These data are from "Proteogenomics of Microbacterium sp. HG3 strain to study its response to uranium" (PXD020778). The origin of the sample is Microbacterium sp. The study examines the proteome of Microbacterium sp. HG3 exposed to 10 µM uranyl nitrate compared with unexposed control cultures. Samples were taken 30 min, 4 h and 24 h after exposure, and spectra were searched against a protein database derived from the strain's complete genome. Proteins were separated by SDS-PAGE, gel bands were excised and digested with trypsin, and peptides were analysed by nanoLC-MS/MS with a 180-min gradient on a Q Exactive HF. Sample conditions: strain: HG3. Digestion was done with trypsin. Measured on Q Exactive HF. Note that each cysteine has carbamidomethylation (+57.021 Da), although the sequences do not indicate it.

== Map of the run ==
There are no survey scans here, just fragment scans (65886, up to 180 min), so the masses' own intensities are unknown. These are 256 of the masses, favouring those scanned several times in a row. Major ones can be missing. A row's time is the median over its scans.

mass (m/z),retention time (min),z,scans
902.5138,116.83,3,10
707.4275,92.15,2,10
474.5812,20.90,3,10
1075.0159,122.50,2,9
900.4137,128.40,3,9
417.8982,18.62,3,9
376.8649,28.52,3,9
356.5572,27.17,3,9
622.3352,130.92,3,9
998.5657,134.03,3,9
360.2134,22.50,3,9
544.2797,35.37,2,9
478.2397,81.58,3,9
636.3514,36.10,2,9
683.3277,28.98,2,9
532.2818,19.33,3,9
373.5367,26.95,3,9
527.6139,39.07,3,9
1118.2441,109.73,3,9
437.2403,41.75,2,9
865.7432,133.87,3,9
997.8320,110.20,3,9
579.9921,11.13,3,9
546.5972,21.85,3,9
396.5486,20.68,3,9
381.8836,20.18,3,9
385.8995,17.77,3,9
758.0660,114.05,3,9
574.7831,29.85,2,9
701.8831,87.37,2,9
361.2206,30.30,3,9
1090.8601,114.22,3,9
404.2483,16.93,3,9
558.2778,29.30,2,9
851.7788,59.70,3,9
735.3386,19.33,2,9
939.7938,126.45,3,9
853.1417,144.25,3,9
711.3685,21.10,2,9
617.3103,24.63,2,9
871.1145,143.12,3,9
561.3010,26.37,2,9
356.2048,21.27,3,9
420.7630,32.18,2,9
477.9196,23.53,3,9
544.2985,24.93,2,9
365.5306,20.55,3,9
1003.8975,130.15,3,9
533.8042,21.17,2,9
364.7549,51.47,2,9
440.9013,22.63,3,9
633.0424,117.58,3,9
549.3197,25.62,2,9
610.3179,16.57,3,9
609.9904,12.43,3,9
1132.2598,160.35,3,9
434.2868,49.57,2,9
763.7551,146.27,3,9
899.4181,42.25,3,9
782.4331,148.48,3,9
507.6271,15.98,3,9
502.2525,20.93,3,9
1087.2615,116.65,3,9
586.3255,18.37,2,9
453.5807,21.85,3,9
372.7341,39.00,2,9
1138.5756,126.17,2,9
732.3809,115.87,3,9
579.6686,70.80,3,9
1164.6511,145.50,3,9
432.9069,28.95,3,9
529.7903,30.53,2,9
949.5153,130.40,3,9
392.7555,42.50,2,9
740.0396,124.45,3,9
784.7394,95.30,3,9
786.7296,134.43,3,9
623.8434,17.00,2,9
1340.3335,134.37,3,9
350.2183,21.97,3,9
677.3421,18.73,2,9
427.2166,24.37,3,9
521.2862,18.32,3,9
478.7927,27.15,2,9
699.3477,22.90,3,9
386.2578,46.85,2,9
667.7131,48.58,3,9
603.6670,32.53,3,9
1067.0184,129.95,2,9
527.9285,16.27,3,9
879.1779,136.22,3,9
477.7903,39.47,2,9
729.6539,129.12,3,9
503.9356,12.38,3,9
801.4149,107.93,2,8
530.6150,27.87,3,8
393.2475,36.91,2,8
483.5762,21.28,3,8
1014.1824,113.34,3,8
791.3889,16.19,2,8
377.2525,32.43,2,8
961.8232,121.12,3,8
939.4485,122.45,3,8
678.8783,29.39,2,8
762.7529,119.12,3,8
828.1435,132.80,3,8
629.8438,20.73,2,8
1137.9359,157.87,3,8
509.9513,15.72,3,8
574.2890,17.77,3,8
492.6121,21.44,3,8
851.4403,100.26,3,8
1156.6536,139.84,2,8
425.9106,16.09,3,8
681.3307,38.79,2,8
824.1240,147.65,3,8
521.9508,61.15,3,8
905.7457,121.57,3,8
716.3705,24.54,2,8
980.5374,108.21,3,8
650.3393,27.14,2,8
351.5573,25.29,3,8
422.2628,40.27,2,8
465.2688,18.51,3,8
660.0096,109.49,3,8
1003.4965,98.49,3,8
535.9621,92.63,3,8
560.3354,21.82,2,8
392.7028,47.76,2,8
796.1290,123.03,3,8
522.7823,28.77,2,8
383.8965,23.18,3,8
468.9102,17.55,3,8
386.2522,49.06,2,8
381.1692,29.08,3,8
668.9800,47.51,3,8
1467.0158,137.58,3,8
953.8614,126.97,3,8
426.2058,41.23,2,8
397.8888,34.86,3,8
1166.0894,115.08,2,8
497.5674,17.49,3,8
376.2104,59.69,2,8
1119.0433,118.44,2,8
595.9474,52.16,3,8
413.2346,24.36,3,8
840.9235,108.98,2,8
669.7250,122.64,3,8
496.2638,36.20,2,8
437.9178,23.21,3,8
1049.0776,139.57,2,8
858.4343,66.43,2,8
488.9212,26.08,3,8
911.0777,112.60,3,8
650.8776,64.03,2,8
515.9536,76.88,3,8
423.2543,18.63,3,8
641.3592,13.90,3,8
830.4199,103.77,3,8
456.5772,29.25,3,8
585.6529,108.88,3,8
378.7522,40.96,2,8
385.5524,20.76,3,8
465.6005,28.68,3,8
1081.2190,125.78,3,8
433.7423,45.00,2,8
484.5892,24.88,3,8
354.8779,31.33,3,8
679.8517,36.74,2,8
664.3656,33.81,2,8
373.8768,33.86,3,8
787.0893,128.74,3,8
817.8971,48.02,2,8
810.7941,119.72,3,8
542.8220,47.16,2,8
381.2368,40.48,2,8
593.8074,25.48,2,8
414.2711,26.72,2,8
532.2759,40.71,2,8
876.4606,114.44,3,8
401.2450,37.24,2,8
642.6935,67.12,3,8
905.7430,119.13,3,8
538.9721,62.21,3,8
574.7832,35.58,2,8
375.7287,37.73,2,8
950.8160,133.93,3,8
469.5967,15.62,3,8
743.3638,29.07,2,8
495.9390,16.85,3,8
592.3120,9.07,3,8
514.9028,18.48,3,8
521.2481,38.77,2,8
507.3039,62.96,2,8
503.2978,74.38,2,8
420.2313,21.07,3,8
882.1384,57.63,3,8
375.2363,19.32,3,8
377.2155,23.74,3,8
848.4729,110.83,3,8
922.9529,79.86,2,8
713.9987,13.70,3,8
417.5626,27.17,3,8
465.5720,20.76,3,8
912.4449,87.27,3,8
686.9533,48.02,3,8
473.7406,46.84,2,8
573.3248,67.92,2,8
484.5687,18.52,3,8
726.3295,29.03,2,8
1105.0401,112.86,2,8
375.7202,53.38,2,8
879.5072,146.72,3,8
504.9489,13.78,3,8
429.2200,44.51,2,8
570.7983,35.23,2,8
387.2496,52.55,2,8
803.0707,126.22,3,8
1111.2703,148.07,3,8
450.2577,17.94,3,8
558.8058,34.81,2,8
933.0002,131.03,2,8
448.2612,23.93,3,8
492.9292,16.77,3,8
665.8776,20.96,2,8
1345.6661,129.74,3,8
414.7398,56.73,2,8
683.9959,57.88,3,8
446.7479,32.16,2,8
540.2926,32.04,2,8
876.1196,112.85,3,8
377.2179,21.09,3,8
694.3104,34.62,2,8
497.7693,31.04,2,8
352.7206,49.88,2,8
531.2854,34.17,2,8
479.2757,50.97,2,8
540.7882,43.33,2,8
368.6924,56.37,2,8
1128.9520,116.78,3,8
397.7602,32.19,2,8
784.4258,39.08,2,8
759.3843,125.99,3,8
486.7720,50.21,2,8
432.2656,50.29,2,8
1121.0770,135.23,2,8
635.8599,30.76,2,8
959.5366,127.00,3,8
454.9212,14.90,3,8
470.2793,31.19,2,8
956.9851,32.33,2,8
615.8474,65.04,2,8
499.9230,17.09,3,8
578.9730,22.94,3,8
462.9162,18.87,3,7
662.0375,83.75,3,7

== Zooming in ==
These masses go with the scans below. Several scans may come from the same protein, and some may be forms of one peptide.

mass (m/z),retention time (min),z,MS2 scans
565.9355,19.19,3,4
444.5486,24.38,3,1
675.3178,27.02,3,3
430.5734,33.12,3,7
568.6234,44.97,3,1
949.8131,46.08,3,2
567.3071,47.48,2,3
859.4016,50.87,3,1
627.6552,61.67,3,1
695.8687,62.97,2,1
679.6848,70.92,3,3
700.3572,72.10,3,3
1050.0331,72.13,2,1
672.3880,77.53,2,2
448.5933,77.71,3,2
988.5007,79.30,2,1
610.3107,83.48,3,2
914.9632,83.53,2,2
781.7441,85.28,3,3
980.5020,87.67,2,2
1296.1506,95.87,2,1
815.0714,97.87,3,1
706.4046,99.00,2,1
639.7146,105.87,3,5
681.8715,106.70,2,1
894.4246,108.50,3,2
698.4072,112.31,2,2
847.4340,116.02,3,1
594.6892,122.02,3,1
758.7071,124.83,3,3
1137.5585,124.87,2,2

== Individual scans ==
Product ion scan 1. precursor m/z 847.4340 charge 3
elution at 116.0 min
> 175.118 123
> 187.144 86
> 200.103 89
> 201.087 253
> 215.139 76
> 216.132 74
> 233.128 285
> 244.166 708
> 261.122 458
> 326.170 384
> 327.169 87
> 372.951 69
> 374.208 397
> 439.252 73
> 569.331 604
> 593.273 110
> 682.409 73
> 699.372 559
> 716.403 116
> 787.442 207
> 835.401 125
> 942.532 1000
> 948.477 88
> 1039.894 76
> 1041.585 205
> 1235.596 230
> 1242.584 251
Interpretation: AEAQGVTVDEIEWAVPYLPIDPK, 0.90
Fragment matches:
200.10  internal AQ
201.09  b2
233.13  internal PY-CO
244.17  y2
261.12  internal PY
326.17  internal PID
374.21  internal PYL
439.25  internal LPID
569.33  y5
682.41  y6
699.37  internal PYLPID
942.53  y8
1041.59  y9
1242.58  b12
Likely co-fragmented peptide: EGVVTVEESQTFGTELELTEGMR [z=3] - y1 175.12, y5 593.27, y7 835.40, y8 948.48, y11 1235.60

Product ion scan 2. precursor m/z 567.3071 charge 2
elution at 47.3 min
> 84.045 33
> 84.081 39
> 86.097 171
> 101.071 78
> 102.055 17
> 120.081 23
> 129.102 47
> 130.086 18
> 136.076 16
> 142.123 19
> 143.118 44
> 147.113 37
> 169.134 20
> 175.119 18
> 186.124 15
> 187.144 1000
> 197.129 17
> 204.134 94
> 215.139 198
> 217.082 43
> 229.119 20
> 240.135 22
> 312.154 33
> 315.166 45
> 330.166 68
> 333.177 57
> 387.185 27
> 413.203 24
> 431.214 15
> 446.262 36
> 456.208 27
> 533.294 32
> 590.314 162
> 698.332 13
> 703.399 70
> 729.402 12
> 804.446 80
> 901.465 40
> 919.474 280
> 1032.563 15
Interpretation: TLDTLGSLEGK, 0.99
Fragment matches:
84.05  E-H2O immonium
84.08  K-NH3 immonium
86.10  L/I immonium
102.06  E immonium
129.10  y1-H2O
130.09  y1-NH3
147.11  y1
186.12  y2-H2O
187.14  a2
197.13  b2-H2O
204.13  y2
215.14  b2
217.08  internal DT
229.12  internal LD
312.15  b3-H2O
315.17  y3-H2O
330.17  b3
333.18  y3
387.19  internal DTLG
413.20  b4-H2O
431.21  b4
446.26  y4
533.29  y5
590.31  y6
703.40  y7
804.45  y8
901.47  y9-H2O
919.47  y9
1032.56  y10

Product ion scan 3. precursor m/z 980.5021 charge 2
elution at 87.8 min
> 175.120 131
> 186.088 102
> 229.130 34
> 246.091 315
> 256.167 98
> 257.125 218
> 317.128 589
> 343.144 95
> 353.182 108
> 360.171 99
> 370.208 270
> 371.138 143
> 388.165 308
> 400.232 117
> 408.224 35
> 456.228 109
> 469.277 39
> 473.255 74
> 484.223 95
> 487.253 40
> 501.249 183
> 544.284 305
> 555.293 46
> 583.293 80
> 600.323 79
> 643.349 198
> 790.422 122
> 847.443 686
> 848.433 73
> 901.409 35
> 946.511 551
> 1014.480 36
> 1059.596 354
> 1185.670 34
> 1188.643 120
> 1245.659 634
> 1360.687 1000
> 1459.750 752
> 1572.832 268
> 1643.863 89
Interpretation: MNAALVDGEIVGFVGSGPAR, 0.99
Fragment matches:
175.12  y1
186.09  internal NA
229.13  y2-NH3
246.09  b2
256.17  internal AAL
257.13  internal NAA
317.13  b3
360.17  a4
370.21  internal NAAL
371.14  b4-NH3
388.17  b4
400.23  y4
473.26  a5
484.22  b5-NH3
501.25  b5
544.28  y6
583.29  b6-NH3
600.32  b6
643.35  y7
790.42  y8
847.44  y9
901.41  b9
946.51  y10
1059.60  y11
1188.64  y12
1245.66  y13
1360.69  y14
1459.75  y15
1572.83  y16
1643.86  y17

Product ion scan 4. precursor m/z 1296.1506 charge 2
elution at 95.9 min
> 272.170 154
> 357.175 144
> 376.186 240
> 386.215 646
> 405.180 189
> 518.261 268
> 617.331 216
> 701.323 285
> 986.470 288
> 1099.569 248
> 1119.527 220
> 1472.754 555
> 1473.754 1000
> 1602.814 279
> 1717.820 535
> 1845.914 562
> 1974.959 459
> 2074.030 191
Interpretation: LFDAAVEKDEPLYLWVAEDNPR with an M+1 precursor, 0.90
Fragment matches:
272.17  y2
357.18  internal DAAV
376.19  b3
386.22  y3
405.18  internal FDAA
518.26  b5
617.33  b6
701.32  y6
986.47  y8
1099.57  y9
1472.75  y12
1473.75  y12 iso1

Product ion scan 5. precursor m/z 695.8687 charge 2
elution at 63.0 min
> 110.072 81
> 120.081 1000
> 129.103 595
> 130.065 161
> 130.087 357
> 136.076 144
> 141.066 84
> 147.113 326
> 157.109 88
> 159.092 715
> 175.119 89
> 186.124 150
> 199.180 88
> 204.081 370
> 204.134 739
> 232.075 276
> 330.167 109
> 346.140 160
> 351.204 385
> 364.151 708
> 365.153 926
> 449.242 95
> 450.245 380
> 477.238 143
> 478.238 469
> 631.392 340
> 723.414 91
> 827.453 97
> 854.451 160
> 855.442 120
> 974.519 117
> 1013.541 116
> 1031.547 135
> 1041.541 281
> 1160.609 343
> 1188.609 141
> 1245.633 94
Interpretation: RPLEVQMWFGK, 0.99
Fragment matches:
120.08  F immonium
129.10  y1-H2O
130.09  y1-NH3
147.11  y1
159.09  W immonium
186.12  y2-H2O
204.13  y2
351.20  y3
723.41  b6
854.45  b7

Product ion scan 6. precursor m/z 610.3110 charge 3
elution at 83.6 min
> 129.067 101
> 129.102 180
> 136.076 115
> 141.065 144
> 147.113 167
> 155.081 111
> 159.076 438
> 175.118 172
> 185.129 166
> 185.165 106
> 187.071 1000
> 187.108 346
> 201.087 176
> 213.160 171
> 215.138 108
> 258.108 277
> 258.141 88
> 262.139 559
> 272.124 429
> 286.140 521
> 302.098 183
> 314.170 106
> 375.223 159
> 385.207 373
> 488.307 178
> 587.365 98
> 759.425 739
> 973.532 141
Interpretation: GEVLAEAGEDVGDVLIDK, 0.99
Fragment matches:
129.07  internal AG
129.10  y1-H2O
147.11  y1
159.08  a2
185.13  internal LA
185.17  internal VL-CO
187.07  b2
201.09  internal AE
213.16  internal VL
258.11  internal EAG
258.14  a3
262.14  y2
272.12  internal AEA
286.14  b3
302.10  internal GED
314.17  internal LAE
375.22  y3
385.21  internal LAEA
488.31  y4
759.43  y7
973.53  y9

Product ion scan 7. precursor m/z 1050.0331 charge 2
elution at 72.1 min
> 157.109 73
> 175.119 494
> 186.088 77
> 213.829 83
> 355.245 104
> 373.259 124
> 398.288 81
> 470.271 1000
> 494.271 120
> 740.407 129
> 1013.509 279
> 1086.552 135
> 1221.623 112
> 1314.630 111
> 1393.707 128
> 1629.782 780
Interpretation: VVRDPAFTAESGEFGIFTR, 0.90
Fragment matches:
157.11  y1-H2O
175.12  y1
355.25  b3
470.27  b4
740.41  y6
1013.51  y9
1086.55  b10
1314.63  y12
1629.78  y15

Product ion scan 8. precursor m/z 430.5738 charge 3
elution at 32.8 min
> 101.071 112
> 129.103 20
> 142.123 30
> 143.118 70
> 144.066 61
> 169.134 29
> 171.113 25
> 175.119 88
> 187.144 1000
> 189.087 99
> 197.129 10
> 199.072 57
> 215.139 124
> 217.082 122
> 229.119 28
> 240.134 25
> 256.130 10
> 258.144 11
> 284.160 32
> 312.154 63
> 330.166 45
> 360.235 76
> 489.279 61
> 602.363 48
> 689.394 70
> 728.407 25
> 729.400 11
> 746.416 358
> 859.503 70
Compared with scan 2, this peptide measures about 156.10 Da heavier. Shared peaks include that scan's b2 and b3. Shifted by that mass: that scan's y2 to 360.24 (y3 here), y3 to 489.28 (y4 here), y4 to 602.36 (y5 here), y5 to 689.39 (y6 here), y6 to 746.42 (y7 here).
Interpretation: TLDTLGSLEGKR, 0.99
Fragment matches:
143.12  internal LG-CO
171.11  internal LG
175.12  y1
187.14  a2
189.09  internal DT-CO
197.13  b2-H2O
199.07  internal DT-H2O
215.14  b2
217.08  internal DT
229.12  internal LD
240.13  internal LGS-H2O
258.14  internal LGS
312.15  b3-H2O
330.17  b3
360.24  y3
489.28  y4
602.36  y5
689.39  y6
728.41  y7-H2O
746.42  y7
859.50  y8

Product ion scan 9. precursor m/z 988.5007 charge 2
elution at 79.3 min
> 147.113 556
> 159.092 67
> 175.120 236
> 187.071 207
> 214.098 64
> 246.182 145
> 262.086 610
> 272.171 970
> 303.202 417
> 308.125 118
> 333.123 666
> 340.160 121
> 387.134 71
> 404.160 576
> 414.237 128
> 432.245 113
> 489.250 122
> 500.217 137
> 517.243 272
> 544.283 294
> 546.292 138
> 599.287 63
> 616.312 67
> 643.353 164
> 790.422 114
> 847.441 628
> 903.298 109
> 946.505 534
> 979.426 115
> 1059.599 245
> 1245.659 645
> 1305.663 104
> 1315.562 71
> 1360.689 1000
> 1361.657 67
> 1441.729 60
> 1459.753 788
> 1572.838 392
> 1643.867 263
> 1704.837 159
Relative to scan 3, the neutral mass is about 16.00 Da heavier. Shared peaks include that scan's y9, y10, y11, y13, y14, y15, y16 and y17. Moved by the same mass: that scan's b2 to 262.09, b3 to 333.12, b4 to 404.16, b5 to 517.24, b6 to 616.31.
Interpretation: M(ox)NAALVDGEIVGFVGSGPAR, 0.98
Fragment matches:
175.12  y1
187.07  internal GE
262.09  b2
333.12  b3
340.16  b4-CH4SO
387.13  b4-NH3
404.16  b4
489.25  a5
500.22  b5-NH3
517.24  b5
544.28  y6
599.29  b6-NH3
616.31  b6
643.35  y7
790.42  y8
847.44  y9
946.51  y10
1059.60  y11
1245.66  y13
1360.69  y14
1459.75  y15
1572.84  y16
1643.87  y17

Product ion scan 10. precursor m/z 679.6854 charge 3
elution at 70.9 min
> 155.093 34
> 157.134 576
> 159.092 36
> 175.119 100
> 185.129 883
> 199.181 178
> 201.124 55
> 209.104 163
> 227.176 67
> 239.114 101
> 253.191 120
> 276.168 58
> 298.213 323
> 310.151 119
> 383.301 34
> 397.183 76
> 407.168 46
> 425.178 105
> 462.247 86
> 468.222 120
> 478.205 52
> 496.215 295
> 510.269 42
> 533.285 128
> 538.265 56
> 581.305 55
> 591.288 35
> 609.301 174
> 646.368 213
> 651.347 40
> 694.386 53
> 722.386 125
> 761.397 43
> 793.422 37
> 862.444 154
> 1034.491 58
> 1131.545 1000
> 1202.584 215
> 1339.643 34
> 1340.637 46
Interpretation: LALLGETHAPGDTDLAWTR, 0.99
Fragment matches:
157.13  a2
159.09  W immonium
175.12  y1
185.13  b2
199.18  internal LL-CO
209.10  internal HA
227.18  internal LL
239.11  internal TH
276.17  y2
298.21  b3
310.15  internal THA
425.18  internal GETH
462.25  y3
533.29  y4
646.37  y5
761.40  y6
862.44  y7
1034.49  y9
1131.55  y10
1202.58  y11
1339.64  y12
1340.64  y12 iso1

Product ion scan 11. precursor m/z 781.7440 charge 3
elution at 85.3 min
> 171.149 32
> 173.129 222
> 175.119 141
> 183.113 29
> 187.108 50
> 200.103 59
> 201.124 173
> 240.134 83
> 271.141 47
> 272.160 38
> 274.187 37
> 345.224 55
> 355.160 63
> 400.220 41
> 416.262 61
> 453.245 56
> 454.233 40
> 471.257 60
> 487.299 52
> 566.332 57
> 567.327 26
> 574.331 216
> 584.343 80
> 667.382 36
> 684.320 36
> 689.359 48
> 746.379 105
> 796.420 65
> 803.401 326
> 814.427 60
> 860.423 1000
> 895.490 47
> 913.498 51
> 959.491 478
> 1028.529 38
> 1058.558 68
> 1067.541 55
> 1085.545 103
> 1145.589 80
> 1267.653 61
Interpretation: TVAQALTEVDGLSVVGGGDSAAAVR, 0.99
Fragment matches:
173.13  a2
175.12  y1
183.11  b2-H2O
187.11  internal SV
200.10  internal AQ
201.12  b2
271.14  internal AQA
272.16  b3
274.19  y2
345.22  y3
400.22  b4
416.26  y4
453.25  b5-H2O
454.23  b5-NH3
471.26  b5
487.30  y5
566.33  b6-H2O
574.33  y6
584.34  b6
667.38  b7-H2O
689.36  y7
746.38  y8
796.42  b8-H2O
803.40  y9
814.43  b8
860.42  y10
895.49  b9-H2O
913.50  b9
959.49  y11
1028.53  b10
1058.56  y12
1067.54  b11-H2O
1085.55  b11
1145.59  y13
1267.65  b13-H2O

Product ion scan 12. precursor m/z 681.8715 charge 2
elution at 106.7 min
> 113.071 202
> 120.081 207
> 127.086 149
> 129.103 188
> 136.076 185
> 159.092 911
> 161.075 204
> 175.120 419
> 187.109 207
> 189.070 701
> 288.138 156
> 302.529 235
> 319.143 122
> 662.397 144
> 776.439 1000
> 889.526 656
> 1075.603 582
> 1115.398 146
Interpretation: GMVWLNGFLLGR, 0.99
Fragment matches:
120.08  F immonium
159.09  W immonium
161.08  a2
175.12  y1
189.07  b2
288.14  b3
319.14  internal NGF
662.40  y6
776.44  y7
889.53  y8
1075.60  y9

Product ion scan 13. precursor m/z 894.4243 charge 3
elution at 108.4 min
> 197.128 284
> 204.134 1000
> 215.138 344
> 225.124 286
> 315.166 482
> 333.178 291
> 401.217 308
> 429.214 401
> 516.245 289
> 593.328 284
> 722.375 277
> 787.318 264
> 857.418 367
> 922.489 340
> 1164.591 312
Interpretation: (pyro)-QLGFSDDEFGHISTGGGASLEFLEGK, 0.90
Fragment matches:
197.13  a2
204.13  y2
225.12  b2
315.17  y3-H2O
333.18  y3
401.22  a4
429.21  b4
516.25  b5
593.33  y5
722.38  y6
922.49  y8
1164.59  y12

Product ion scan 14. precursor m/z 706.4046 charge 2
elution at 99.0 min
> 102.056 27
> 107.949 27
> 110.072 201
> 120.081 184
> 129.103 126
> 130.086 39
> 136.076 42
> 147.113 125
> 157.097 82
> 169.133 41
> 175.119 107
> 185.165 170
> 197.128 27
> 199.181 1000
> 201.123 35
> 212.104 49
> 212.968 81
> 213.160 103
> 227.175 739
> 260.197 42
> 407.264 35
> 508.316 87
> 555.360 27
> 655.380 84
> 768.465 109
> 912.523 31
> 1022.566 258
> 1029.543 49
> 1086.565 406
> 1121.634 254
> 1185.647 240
Interpretation: ILVGGGM(ox)LFTFLK, 0.99
Fragment matches:
120.08  F immonium
129.10  y1-H2O
130.09  y1-NH3
147.11  y1
157.10  internal VG
185.17  internal LV-CO
199.18  a2
213.16  internal LV
227.18  b2
260.20  y2
407.26  y3
508.32  y4
655.38  y5
768.47  y6
1022.57  y10-CH4SO
1029.54  y9
1086.57  y10
1121.63  y11-CH4SO

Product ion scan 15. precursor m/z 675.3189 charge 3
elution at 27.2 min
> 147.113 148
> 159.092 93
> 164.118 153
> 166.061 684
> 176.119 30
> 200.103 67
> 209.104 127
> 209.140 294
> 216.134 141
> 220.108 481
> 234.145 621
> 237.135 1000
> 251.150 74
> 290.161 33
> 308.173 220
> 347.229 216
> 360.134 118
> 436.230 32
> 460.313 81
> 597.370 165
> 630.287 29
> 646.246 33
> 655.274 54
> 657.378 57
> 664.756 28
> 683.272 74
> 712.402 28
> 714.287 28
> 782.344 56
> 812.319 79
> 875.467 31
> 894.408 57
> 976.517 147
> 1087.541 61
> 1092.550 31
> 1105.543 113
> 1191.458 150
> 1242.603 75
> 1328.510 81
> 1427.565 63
Interpretation: VHAQCWHETYDHLISK, 0.99
Fragment matches:
147.11  y1
159.09  W immonium
200.10  internal AQ
209.10  internal HA
209.14  a2
216.13  y2-H2O
234.15  y2
237.14  b2
251.15  internal HL
290.16  b3-H2O
308.17  b3
347.23  y3
360.13  internal AQC
436.23  b4
460.31  y4
597.37  y5
712.40  y6
714.29  b11++
782.34  b6
875.47  y7
894.41  y14++
976.52  y8
1087.54  y9-H2O
1105.54  y9
1242.60  y10
1427.57  b11

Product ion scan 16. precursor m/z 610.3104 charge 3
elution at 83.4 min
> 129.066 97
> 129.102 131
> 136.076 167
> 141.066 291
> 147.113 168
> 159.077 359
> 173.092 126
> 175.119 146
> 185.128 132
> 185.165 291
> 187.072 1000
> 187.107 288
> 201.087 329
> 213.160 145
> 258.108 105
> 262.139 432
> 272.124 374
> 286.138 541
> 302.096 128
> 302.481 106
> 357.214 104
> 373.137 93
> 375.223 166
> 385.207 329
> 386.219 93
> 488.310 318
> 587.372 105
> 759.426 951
The same precursor as scan 6 and at about the same time. Recurring here: scan 6's b2, b3, y1, y2, y3, y4 and y7.
Interpretation: GEVLAEAGEDVGDVLIDK, 0.90
Fragment matches:
129.07  internal AG
129.10  y1-H2O
147.11  y1
159.08  a2
173.09  internal AE-CO
185.13  internal LA
185.17  internal VL-CO
187.07  b2
201.09  internal AE
213.16  internal VL
258.11  internal EAG
262.14  y2
272.12  internal AEA
286.14  b3
302.10  internal GED
357.21  y3-H2O
373.14  internal AGED
375.22  y3
385.21  internal LAEA
488.31  y4
587.37  y5
759.43  y7

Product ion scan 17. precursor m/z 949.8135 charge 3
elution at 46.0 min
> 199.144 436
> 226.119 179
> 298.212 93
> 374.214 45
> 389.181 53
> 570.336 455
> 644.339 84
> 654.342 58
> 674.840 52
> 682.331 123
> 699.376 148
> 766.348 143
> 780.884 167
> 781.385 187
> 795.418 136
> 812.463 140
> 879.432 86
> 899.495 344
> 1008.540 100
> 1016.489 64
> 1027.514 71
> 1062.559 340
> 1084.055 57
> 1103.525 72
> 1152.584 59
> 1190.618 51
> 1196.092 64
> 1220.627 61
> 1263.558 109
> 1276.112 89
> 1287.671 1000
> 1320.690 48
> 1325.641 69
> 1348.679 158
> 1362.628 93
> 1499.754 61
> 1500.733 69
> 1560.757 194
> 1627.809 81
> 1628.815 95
Interpretation: VVVCSHLGRPDGAPDPQYSLEPVAQR, 0.99
Fragment matches:
199.14  b2
226.12  internal PQ
298.21  b3
374.21  y3
389.18  internal PQY
570.34  y5
644.34  y11++
654.34  a6
674.84  b13++
682.33  b6
699.38  y6
780.88  b15++
781.39  b15++ iso1
795.42  b7
812.46  y7
899.50  y8
1008.54  b9
1062.56  y9
1190.62  y10
1220.63  b11
1287.67  y11
1320.69  a13
1348.68  b13
1499.75  y13
1560.76  b15
1627.81  y15
1628.82  y15 iso1

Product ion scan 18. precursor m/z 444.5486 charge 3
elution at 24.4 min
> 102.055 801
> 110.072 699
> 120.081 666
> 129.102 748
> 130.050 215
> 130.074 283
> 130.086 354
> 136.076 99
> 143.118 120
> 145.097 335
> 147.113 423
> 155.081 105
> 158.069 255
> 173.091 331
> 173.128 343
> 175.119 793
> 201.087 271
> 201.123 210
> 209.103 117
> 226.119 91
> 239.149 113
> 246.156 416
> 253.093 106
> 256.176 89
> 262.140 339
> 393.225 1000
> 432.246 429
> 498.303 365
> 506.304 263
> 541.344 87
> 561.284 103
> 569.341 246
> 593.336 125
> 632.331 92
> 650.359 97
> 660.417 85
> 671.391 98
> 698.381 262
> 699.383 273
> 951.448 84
Interpretation: TAAHDDAGSLFAR, 0.99
Fragment matches:
110.07  H immonium
120.08  F immonium
145.10  a2
155.08  b2-H2O
173.09  b2
173.13  internal SL-CO
175.12  y1
201.12  internal SL
209.10  internal AH
226.12  b3-H2O
246.16  y2
253.09  internal HD
393.23  y3
506.30  y4
593.34  y5
650.36  y6
951.45  y9
Likely co-fragmented peptide: VRLEAEAEGLDK [z=3] - y1 147.11, b2 256.18, y2 262.14, y4 432.25, b4 498.30, y5 561.28, b5 569.34, b6 698.38

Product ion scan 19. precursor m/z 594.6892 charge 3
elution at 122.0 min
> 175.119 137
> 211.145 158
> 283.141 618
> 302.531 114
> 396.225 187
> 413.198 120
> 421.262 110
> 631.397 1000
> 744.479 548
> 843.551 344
Interpretation: ETSLLPGQLVLPLFVR, 0.90
Fragment matches:
175.12  y1
211.15  internal LP
283.14  internal PGQ
396.23  internal LPGQ
413.20  b4-H2O
421.26  y3
631.40  y5
744.48  y6
843.55  y7

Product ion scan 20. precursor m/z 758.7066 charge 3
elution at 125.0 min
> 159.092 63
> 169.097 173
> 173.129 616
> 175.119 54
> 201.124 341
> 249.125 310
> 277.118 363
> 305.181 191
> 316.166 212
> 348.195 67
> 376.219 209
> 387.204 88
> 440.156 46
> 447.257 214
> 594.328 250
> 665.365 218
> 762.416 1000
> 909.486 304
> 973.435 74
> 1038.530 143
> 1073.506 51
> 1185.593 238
Interpretation: TVFWNGPMGVFEFPAFAAGTK, 0.99
Fragment matches:
159.09  W immonium
169.10  internal PA
173.13  a2
201.12  b2
249.13  internal FE-CO
277.12  internal FE
305.18  y3
316.17  internal FPA
348.20  b3
376.22  y4
387.20  internal PAFA
447.26  y5
594.33  y6
665.37  y7
762.42  y8
909.49  y9
973.44  b9-NH3
1038.53  y10
1185.59  y11

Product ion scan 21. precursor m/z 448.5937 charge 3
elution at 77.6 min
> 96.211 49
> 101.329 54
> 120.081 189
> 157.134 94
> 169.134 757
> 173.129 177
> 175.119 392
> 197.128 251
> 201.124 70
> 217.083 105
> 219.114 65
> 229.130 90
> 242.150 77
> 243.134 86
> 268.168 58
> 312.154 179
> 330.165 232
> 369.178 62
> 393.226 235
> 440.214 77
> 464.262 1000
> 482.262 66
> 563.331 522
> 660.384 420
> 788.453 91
Interpretation: LSELLGAPVAFAR, 0.99
Fragment matches:
120.08  F immonium
169.13  internal PV-CO
173.13  a2
175.12  y1
197.13  internal PV
201.12  b2
217.08  internal SE
219.11  internal AF
229.13  y2-NH3
242.15  internal LGA
243.13  internal EL
268.17  internal APV
312.15  b3-H2O
330.17  b3
393.23  y3
464.26  y4
563.33  y5
660.38  y6

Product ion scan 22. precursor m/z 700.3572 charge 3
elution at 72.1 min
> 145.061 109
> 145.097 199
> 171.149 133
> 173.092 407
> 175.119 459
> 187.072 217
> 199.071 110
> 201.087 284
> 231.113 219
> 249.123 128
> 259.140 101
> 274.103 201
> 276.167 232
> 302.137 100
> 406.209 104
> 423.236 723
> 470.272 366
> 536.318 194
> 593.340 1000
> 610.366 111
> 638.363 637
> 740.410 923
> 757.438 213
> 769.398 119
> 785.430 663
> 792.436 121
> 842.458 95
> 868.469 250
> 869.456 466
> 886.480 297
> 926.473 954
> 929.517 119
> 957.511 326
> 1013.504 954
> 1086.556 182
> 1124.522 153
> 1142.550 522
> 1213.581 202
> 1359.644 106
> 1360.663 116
Same neutral mass as scan 7, in a different charge state and at about the same time. The peaks in common include that scan's b4, b10, y1, y6 and y9.
Interpretation: VVRDPAFTAESGEFGIFTR, 0.99
Fragment matches:
145.06  internal SG
145.10  internal TA-CO
171.15  a2
173.09  internal TA
175.12  y1
187.07  internal GE
201.09  internal AE
231.11  internal FT-H2O
249.12  internal FT
259.14  y2-NH3
274.10  internal ESG
276.17  y2
302.14  internal TAE
406.21  y3-NH3
423.24  y3
470.27  b4
536.32  y4
593.34  y5
610.37  a6
638.36  b6
740.41  y6
757.44  a7
785.43  b7
868.47  b8-H2O
869.46  y7
886.48  b8
926.47  y8
929.52  a9
957.51  b9
1013.50  y9
1086.56  b10
1142.55  y10
1213.58  y11
1359.64  b13

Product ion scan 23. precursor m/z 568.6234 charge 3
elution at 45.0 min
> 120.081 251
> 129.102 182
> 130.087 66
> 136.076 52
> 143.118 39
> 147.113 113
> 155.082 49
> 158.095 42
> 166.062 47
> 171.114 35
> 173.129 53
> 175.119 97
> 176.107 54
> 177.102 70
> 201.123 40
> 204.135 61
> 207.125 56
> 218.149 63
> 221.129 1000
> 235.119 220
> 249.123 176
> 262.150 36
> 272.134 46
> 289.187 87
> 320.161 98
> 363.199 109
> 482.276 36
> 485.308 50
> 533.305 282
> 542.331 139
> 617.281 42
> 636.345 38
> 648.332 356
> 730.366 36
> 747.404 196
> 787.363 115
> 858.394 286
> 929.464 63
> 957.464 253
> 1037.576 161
Interpretation: LSEDRADAVVDGLTSR, 0.99
Fragment matches:
158.10  y1-NH3
173.13  a2
175.12  y1
201.12  b2
262.15  y2
363.20  y3
533.31  y5
648.33  y6
747.40  y7
787.36  b7
858.39  b8
929.46  a9
957.46  b9
Likely co-fragmented peptide: TFAIPHGGGGPGIGPVAAK [z=3] - y1 147.11, y2 218.15, b2 249.12, y3 289.19, b3 320.16, y5 485.31, y6 542.33, y13 1037.58

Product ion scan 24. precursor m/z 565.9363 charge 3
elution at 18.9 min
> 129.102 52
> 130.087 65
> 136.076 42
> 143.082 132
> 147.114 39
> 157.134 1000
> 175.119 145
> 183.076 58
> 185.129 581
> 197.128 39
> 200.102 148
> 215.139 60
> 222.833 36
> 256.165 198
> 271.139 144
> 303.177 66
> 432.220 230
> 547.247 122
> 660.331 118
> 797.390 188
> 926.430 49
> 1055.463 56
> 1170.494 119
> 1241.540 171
Interpretation: ALAAQADEEHLDEGAR, 0.99
Fragment matches:
143.08  internal AA
157.13  a2
175.12  y1
185.13  b2
200.10  internal AQ
256.17  b3
271.14  internal AAQ
303.18  y3
432.22  y4
547.25  y5
660.33  y6
797.39  y7
926.43  y8
1170.49  y10
1241.54  y11

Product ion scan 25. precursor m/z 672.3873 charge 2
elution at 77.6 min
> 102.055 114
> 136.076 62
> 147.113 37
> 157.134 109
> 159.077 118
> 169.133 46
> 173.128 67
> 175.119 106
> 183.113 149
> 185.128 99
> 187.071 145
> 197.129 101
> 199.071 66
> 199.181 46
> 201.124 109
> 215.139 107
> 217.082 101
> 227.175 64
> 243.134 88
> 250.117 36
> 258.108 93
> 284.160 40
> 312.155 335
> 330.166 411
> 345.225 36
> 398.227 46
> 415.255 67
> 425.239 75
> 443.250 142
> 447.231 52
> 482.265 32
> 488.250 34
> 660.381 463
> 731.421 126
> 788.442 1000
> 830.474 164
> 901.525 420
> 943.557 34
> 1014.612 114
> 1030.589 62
Same neutral mass as scan 21, in a different charge state and at about the same time. Recurring here: that scan's b2, b3, y1 and y6.
Interpretation: LSELLGAPVAFAR, 0.99
Fragment matches:
102.06  E immonium
169.13  internal PV-CO
173.13  a2
175.12  y1
183.11  b2-H2O
197.13  internal PV
199.07  internal SE-H2O
199.18  internal LL-CO
201.12  b2
215.14  internal EL-CO
217.08  internal SE
227.18  internal LL
243.13  internal EL
312.16  b3-H2O
330.17  b3
415.26  a4
425.24  b4-H2O
443.25  b4
447.23  y4-NH3
660.38  y6
731.42  y7
788.44  y8
901.53  y9
1014.61  y10

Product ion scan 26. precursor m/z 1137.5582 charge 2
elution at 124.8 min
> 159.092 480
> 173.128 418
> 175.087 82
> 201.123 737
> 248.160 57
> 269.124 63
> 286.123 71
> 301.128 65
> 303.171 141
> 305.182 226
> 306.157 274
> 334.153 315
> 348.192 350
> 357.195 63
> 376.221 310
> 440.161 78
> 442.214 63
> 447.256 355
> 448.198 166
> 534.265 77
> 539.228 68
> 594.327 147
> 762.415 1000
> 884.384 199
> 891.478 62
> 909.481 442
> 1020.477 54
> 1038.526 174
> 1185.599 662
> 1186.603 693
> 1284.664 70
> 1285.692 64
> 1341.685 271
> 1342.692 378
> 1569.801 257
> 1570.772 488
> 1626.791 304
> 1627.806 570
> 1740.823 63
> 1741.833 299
Same neutral mass as scan 20, in a different charge state and at about the same time. Shared peaks include that scan's y3, y4, y5, y6, y8, y9, y10 and y11.
Interpretation: TVFWNGPMGVFEFPAFAAGTK, 0.99
Fragment matches:
159.09  W immonium
173.13  a2
201.12  b2
248.16  y2
269.12  internal NGP
286.12  internal GPM
301.13  internal WN
305.18  y3
306.16  internal FW-CO
334.15  internal FW
348.19  b3
376.22  y4
447.26  y5
448.20  internal FWN
534.27  b4
594.33  y6
762.42  y8
891.48  y9-H2O
909.48  y9
1038.53  y10
1185.60  y11
1186.60  y11 iso1
1284.66  y12
1341.69  y13
1342.69  y13 iso1
1626.79  y16
1627.81  y16 iso1
1740.82  y17

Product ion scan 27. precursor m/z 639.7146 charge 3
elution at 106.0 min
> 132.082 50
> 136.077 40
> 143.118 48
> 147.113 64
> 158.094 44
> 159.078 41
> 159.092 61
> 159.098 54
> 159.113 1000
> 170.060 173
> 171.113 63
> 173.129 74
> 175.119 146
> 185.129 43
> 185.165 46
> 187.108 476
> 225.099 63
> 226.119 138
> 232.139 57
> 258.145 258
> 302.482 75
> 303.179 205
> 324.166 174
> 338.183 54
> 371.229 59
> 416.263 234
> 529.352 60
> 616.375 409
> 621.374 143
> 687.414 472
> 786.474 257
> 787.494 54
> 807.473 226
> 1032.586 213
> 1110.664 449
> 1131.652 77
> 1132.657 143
Interpretation: SVALISHVPQVVASLLAGR, 0.99
Fragment matches:
143.12  internal VA-CO
158.09  y1-NH3
159.08  internal AS
159.11  a2
171.11  internal VA
175.12  y1
185.13  internal AL
187.11  b2
225.10  internal SH
226.12  internal PQ
232.14  y2
258.15  b3
303.18  y3
324.17  internal SHV
338.18  internal ISH
371.23  b4
416.26  y4
529.35  y5
616.38  y6
687.41  y7
807.47  b8
1032.59  b10
1110.66  y11
1131.65  b11

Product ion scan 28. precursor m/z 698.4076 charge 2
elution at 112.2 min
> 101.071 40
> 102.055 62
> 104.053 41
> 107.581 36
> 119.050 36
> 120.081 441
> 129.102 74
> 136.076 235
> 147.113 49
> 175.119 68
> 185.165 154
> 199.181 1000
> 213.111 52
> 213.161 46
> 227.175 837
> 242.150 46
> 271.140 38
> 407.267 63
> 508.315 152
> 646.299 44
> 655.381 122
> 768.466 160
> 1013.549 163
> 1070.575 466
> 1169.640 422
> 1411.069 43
Compared with scan 14, this peptide measures about 15.99 Da lighter. Recurring here: scan 14's b2, y1, y3, y4, y5 and y6. Moved by the same mass: scan 14's y9 to 1013.55, y10 to 1070.58.
Interpretation: ILVGGGMLFTFLK, 0.99
Fragment matches:
104.05  M immonium
120.08  F immonium
129.10  y1-H2O
147.11  y1
185.17  internal LV-CO
199.18  a2
213.16  internal LV
227.18  b2
271.14  internal VGGG
407.27  y3
508.32  y4
655.38  y5
768.47  y6
1013.55  y9
1070.58  y10
1169.64  y11

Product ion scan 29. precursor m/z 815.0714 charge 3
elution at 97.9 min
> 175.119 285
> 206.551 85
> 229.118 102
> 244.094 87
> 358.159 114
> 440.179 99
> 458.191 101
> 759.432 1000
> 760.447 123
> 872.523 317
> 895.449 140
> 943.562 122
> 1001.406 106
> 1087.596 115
Interpretation: SPDSAPLQVMACENAIGATELLR, 0.90
Fragment matches:
175.12  y1
244.09  internal EN
440.18  b5-H2O
458.19  b5
759.43  y7
872.52  y8
895.45  b9
943.56  y9

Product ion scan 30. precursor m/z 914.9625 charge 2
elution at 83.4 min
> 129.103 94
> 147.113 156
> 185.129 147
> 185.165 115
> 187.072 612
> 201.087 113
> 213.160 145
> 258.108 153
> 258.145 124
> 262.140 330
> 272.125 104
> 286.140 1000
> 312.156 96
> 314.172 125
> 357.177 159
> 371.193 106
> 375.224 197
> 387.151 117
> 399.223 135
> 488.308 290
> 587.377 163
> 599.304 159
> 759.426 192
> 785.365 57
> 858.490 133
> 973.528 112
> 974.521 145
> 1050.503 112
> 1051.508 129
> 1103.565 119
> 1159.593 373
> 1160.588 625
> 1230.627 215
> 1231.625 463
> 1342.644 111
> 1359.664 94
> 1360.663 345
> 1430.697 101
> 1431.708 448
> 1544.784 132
Same neutral mass as scan 6, at another charge and at about the same time. Shared peaks include scan 6's b2, b3, y1, y2, y3, y4, y7 and y9.
Interpretation: GEVLAEAGEDVGDVLIDK, 0.99
Fragment matches:
129.10  y1-H2O
147.11  y1
185.13  internal LA
185.17  internal VL-CO
187.07  b2
201.09  internal AE
213.16  internal VL
258.11  internal EAG
258.15  a3
262.14  y2
272.13  internal AEA
286.14  b3
314.17  internal LAE
371.19  internal VGDV
375.22  y3
387.15  internal EAGE
399.22  b4
488.31  y4
587.38  y5
599.30  b6
759.43  y7
858.49  y8
973.53  y9
1159.59  y11
1230.63  y12
1342.64  y13-NH3
1359.66  y13
1430.70  y14

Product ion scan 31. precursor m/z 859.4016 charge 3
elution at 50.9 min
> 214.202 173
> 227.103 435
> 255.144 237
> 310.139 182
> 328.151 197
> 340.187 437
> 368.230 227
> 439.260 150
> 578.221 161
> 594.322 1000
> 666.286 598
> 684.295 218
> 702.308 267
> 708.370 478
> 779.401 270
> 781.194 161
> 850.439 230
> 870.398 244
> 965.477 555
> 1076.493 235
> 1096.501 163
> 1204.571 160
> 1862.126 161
Interpretation: GN(deam)GGGTASVPAPETSAQQDAANPELVH, 0.80 or none of these, 0.20
Fragment matches:
227.10  internal PE
255.14  y2
310.14  internal PET-H2O
328.15  internal PET
340.19  internal PEL
368.23  y3
439.26  internal PELV
594.32  y5
684.30  b9-H2O
702.31  b9
708.37  y6
779.40  y7
850.44  y8
870.40  b11
965.48  y9
1076.49  y10-NH3
1096.50  b13
1204.57  y11-NH3

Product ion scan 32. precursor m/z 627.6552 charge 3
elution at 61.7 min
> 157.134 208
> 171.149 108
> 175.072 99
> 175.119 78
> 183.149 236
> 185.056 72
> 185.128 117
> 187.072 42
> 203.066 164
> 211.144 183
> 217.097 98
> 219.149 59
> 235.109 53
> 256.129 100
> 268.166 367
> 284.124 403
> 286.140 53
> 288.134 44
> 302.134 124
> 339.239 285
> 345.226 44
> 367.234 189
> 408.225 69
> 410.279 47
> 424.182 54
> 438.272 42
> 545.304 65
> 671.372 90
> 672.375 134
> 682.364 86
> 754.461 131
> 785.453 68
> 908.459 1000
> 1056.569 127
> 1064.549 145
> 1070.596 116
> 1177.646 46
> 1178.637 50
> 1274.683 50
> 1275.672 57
Interpretation: DSVFSAPLGVPEHAEVAR, 0.99
Fragment matches:
175.07  a2
175.12  y1
183.15  internal PL-CO
185.06  b2-H2O
203.07  b2
211.14  internal PL
217.10  internal FS-H2O
235.11  internal FS
256.13  internal SAP
268.17  internal PLG
284.12  b3-H2O
302.13  b3
345.23  y3
367.23  internal PLGV
545.30  y5
682.36  y6
908.46  y8
1064.55  y10
1274.68  y12

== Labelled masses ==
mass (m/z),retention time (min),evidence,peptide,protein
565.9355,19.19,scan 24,ALAAQADEEHLDEGAR,-
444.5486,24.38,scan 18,TAAHDDAGSLFAR,-
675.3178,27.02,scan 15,VHAQCWHETYDHLISK,GNAT family N-acetyltransferase (A0AAD3ZYN5)
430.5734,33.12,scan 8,TLDTLGSLEGKR,pgk
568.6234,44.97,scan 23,LSEDRADAVVDGLTSR,-
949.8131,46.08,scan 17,VVVCSHLGRPDGAPDPQYSLEPVAQR,pgk
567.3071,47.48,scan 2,TLDTLGSLEGK,pgk
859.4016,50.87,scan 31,GN(deam)GGGTASVPAPETSAQQDAANPELVH (uncertain),-
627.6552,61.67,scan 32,DSVFSAPLGVPEHAEVAR,-
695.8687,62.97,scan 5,RPLEVQMWFGK,Thioesterase family protein (A0AAJ5VEF5)
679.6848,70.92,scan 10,LALLGETHAPGDTDLAWTR,-
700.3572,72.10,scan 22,VVRDPAFTAESGEFGIFTR,-
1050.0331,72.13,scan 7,VVRDPAFTAESGEFGIFTR,-
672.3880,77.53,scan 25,LSELLGAPVAFAR,pgk
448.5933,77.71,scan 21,LSELLGAPVAFAR,pgk
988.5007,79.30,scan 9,M(ox)NAALVDGEIVGFVGSGPAR,GNAT family N-acetyltransferase (A0AAD3ZYN5)
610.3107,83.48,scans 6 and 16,GEVLAEAGEDVGDVLIDK,-
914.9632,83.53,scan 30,GEVLAEAGEDVGDVLIDK,-
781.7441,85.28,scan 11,TVAQALTEVDGLSVVGGGDSAAAVR,pgk
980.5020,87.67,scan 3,MNAALVDGEIVGFVGSGPAR,GNAT family N-acetyltransferase (A0AAD3ZYN5)
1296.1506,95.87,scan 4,LFDAAVEKDEPLYLWVAEDNPR with an M+1 precursor,GNAT family N-acetyltransferase (A0AAD3ZYN5)
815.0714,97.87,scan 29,SPDSAPLQVMACENAIGATELLR,-
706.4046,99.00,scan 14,ILVGGGM(ox)LFTFLK,pgk
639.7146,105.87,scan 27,SVALISHVPQVVASLLAGR,-
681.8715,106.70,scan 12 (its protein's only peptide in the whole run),GMVWLNGFLLGR,Beta-galactosidase (A0ACD4B746) (rests on one peptide)
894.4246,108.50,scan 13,(pyro)-QLGFSDDEFGHISTGGGASLEFLEGK,pgk (or a close relative)
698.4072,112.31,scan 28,ILVGGGMLFTFLK,pgk
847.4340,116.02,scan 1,AEAQGVTVDEIEWAVPYLPIDPK,-
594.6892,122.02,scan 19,ETSLLPGQLVLPLFVR,-
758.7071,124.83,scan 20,TVFWNGPMGVFEFPAFAAGTK,pgk
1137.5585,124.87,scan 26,TVFWNGPMGVFEFPAFAAGTK,pgk

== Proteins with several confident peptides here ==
- Scans 2, 8, 11, 13, 14, 17, 20, 21, 25, 26 and 28: 8 peptides of Phosphoglycerate kinase (pgk, A0AAD3X5J6, Microbacterium maritypicum). These scans cover residues 5-16, 55-93, 220-232 and 322-393 of its 404 residues. 1 of the peptides could also come from a close relative.
- Scans 3, 4, 9 and 15: 3 peptides of GNAT family N-acetyltransferase (F6W70_01710, A0AAD3ZYN5, Microbacterium maritypicum). These scans cover residues 54-69, 96-115 and 143-164 of its 198 residues.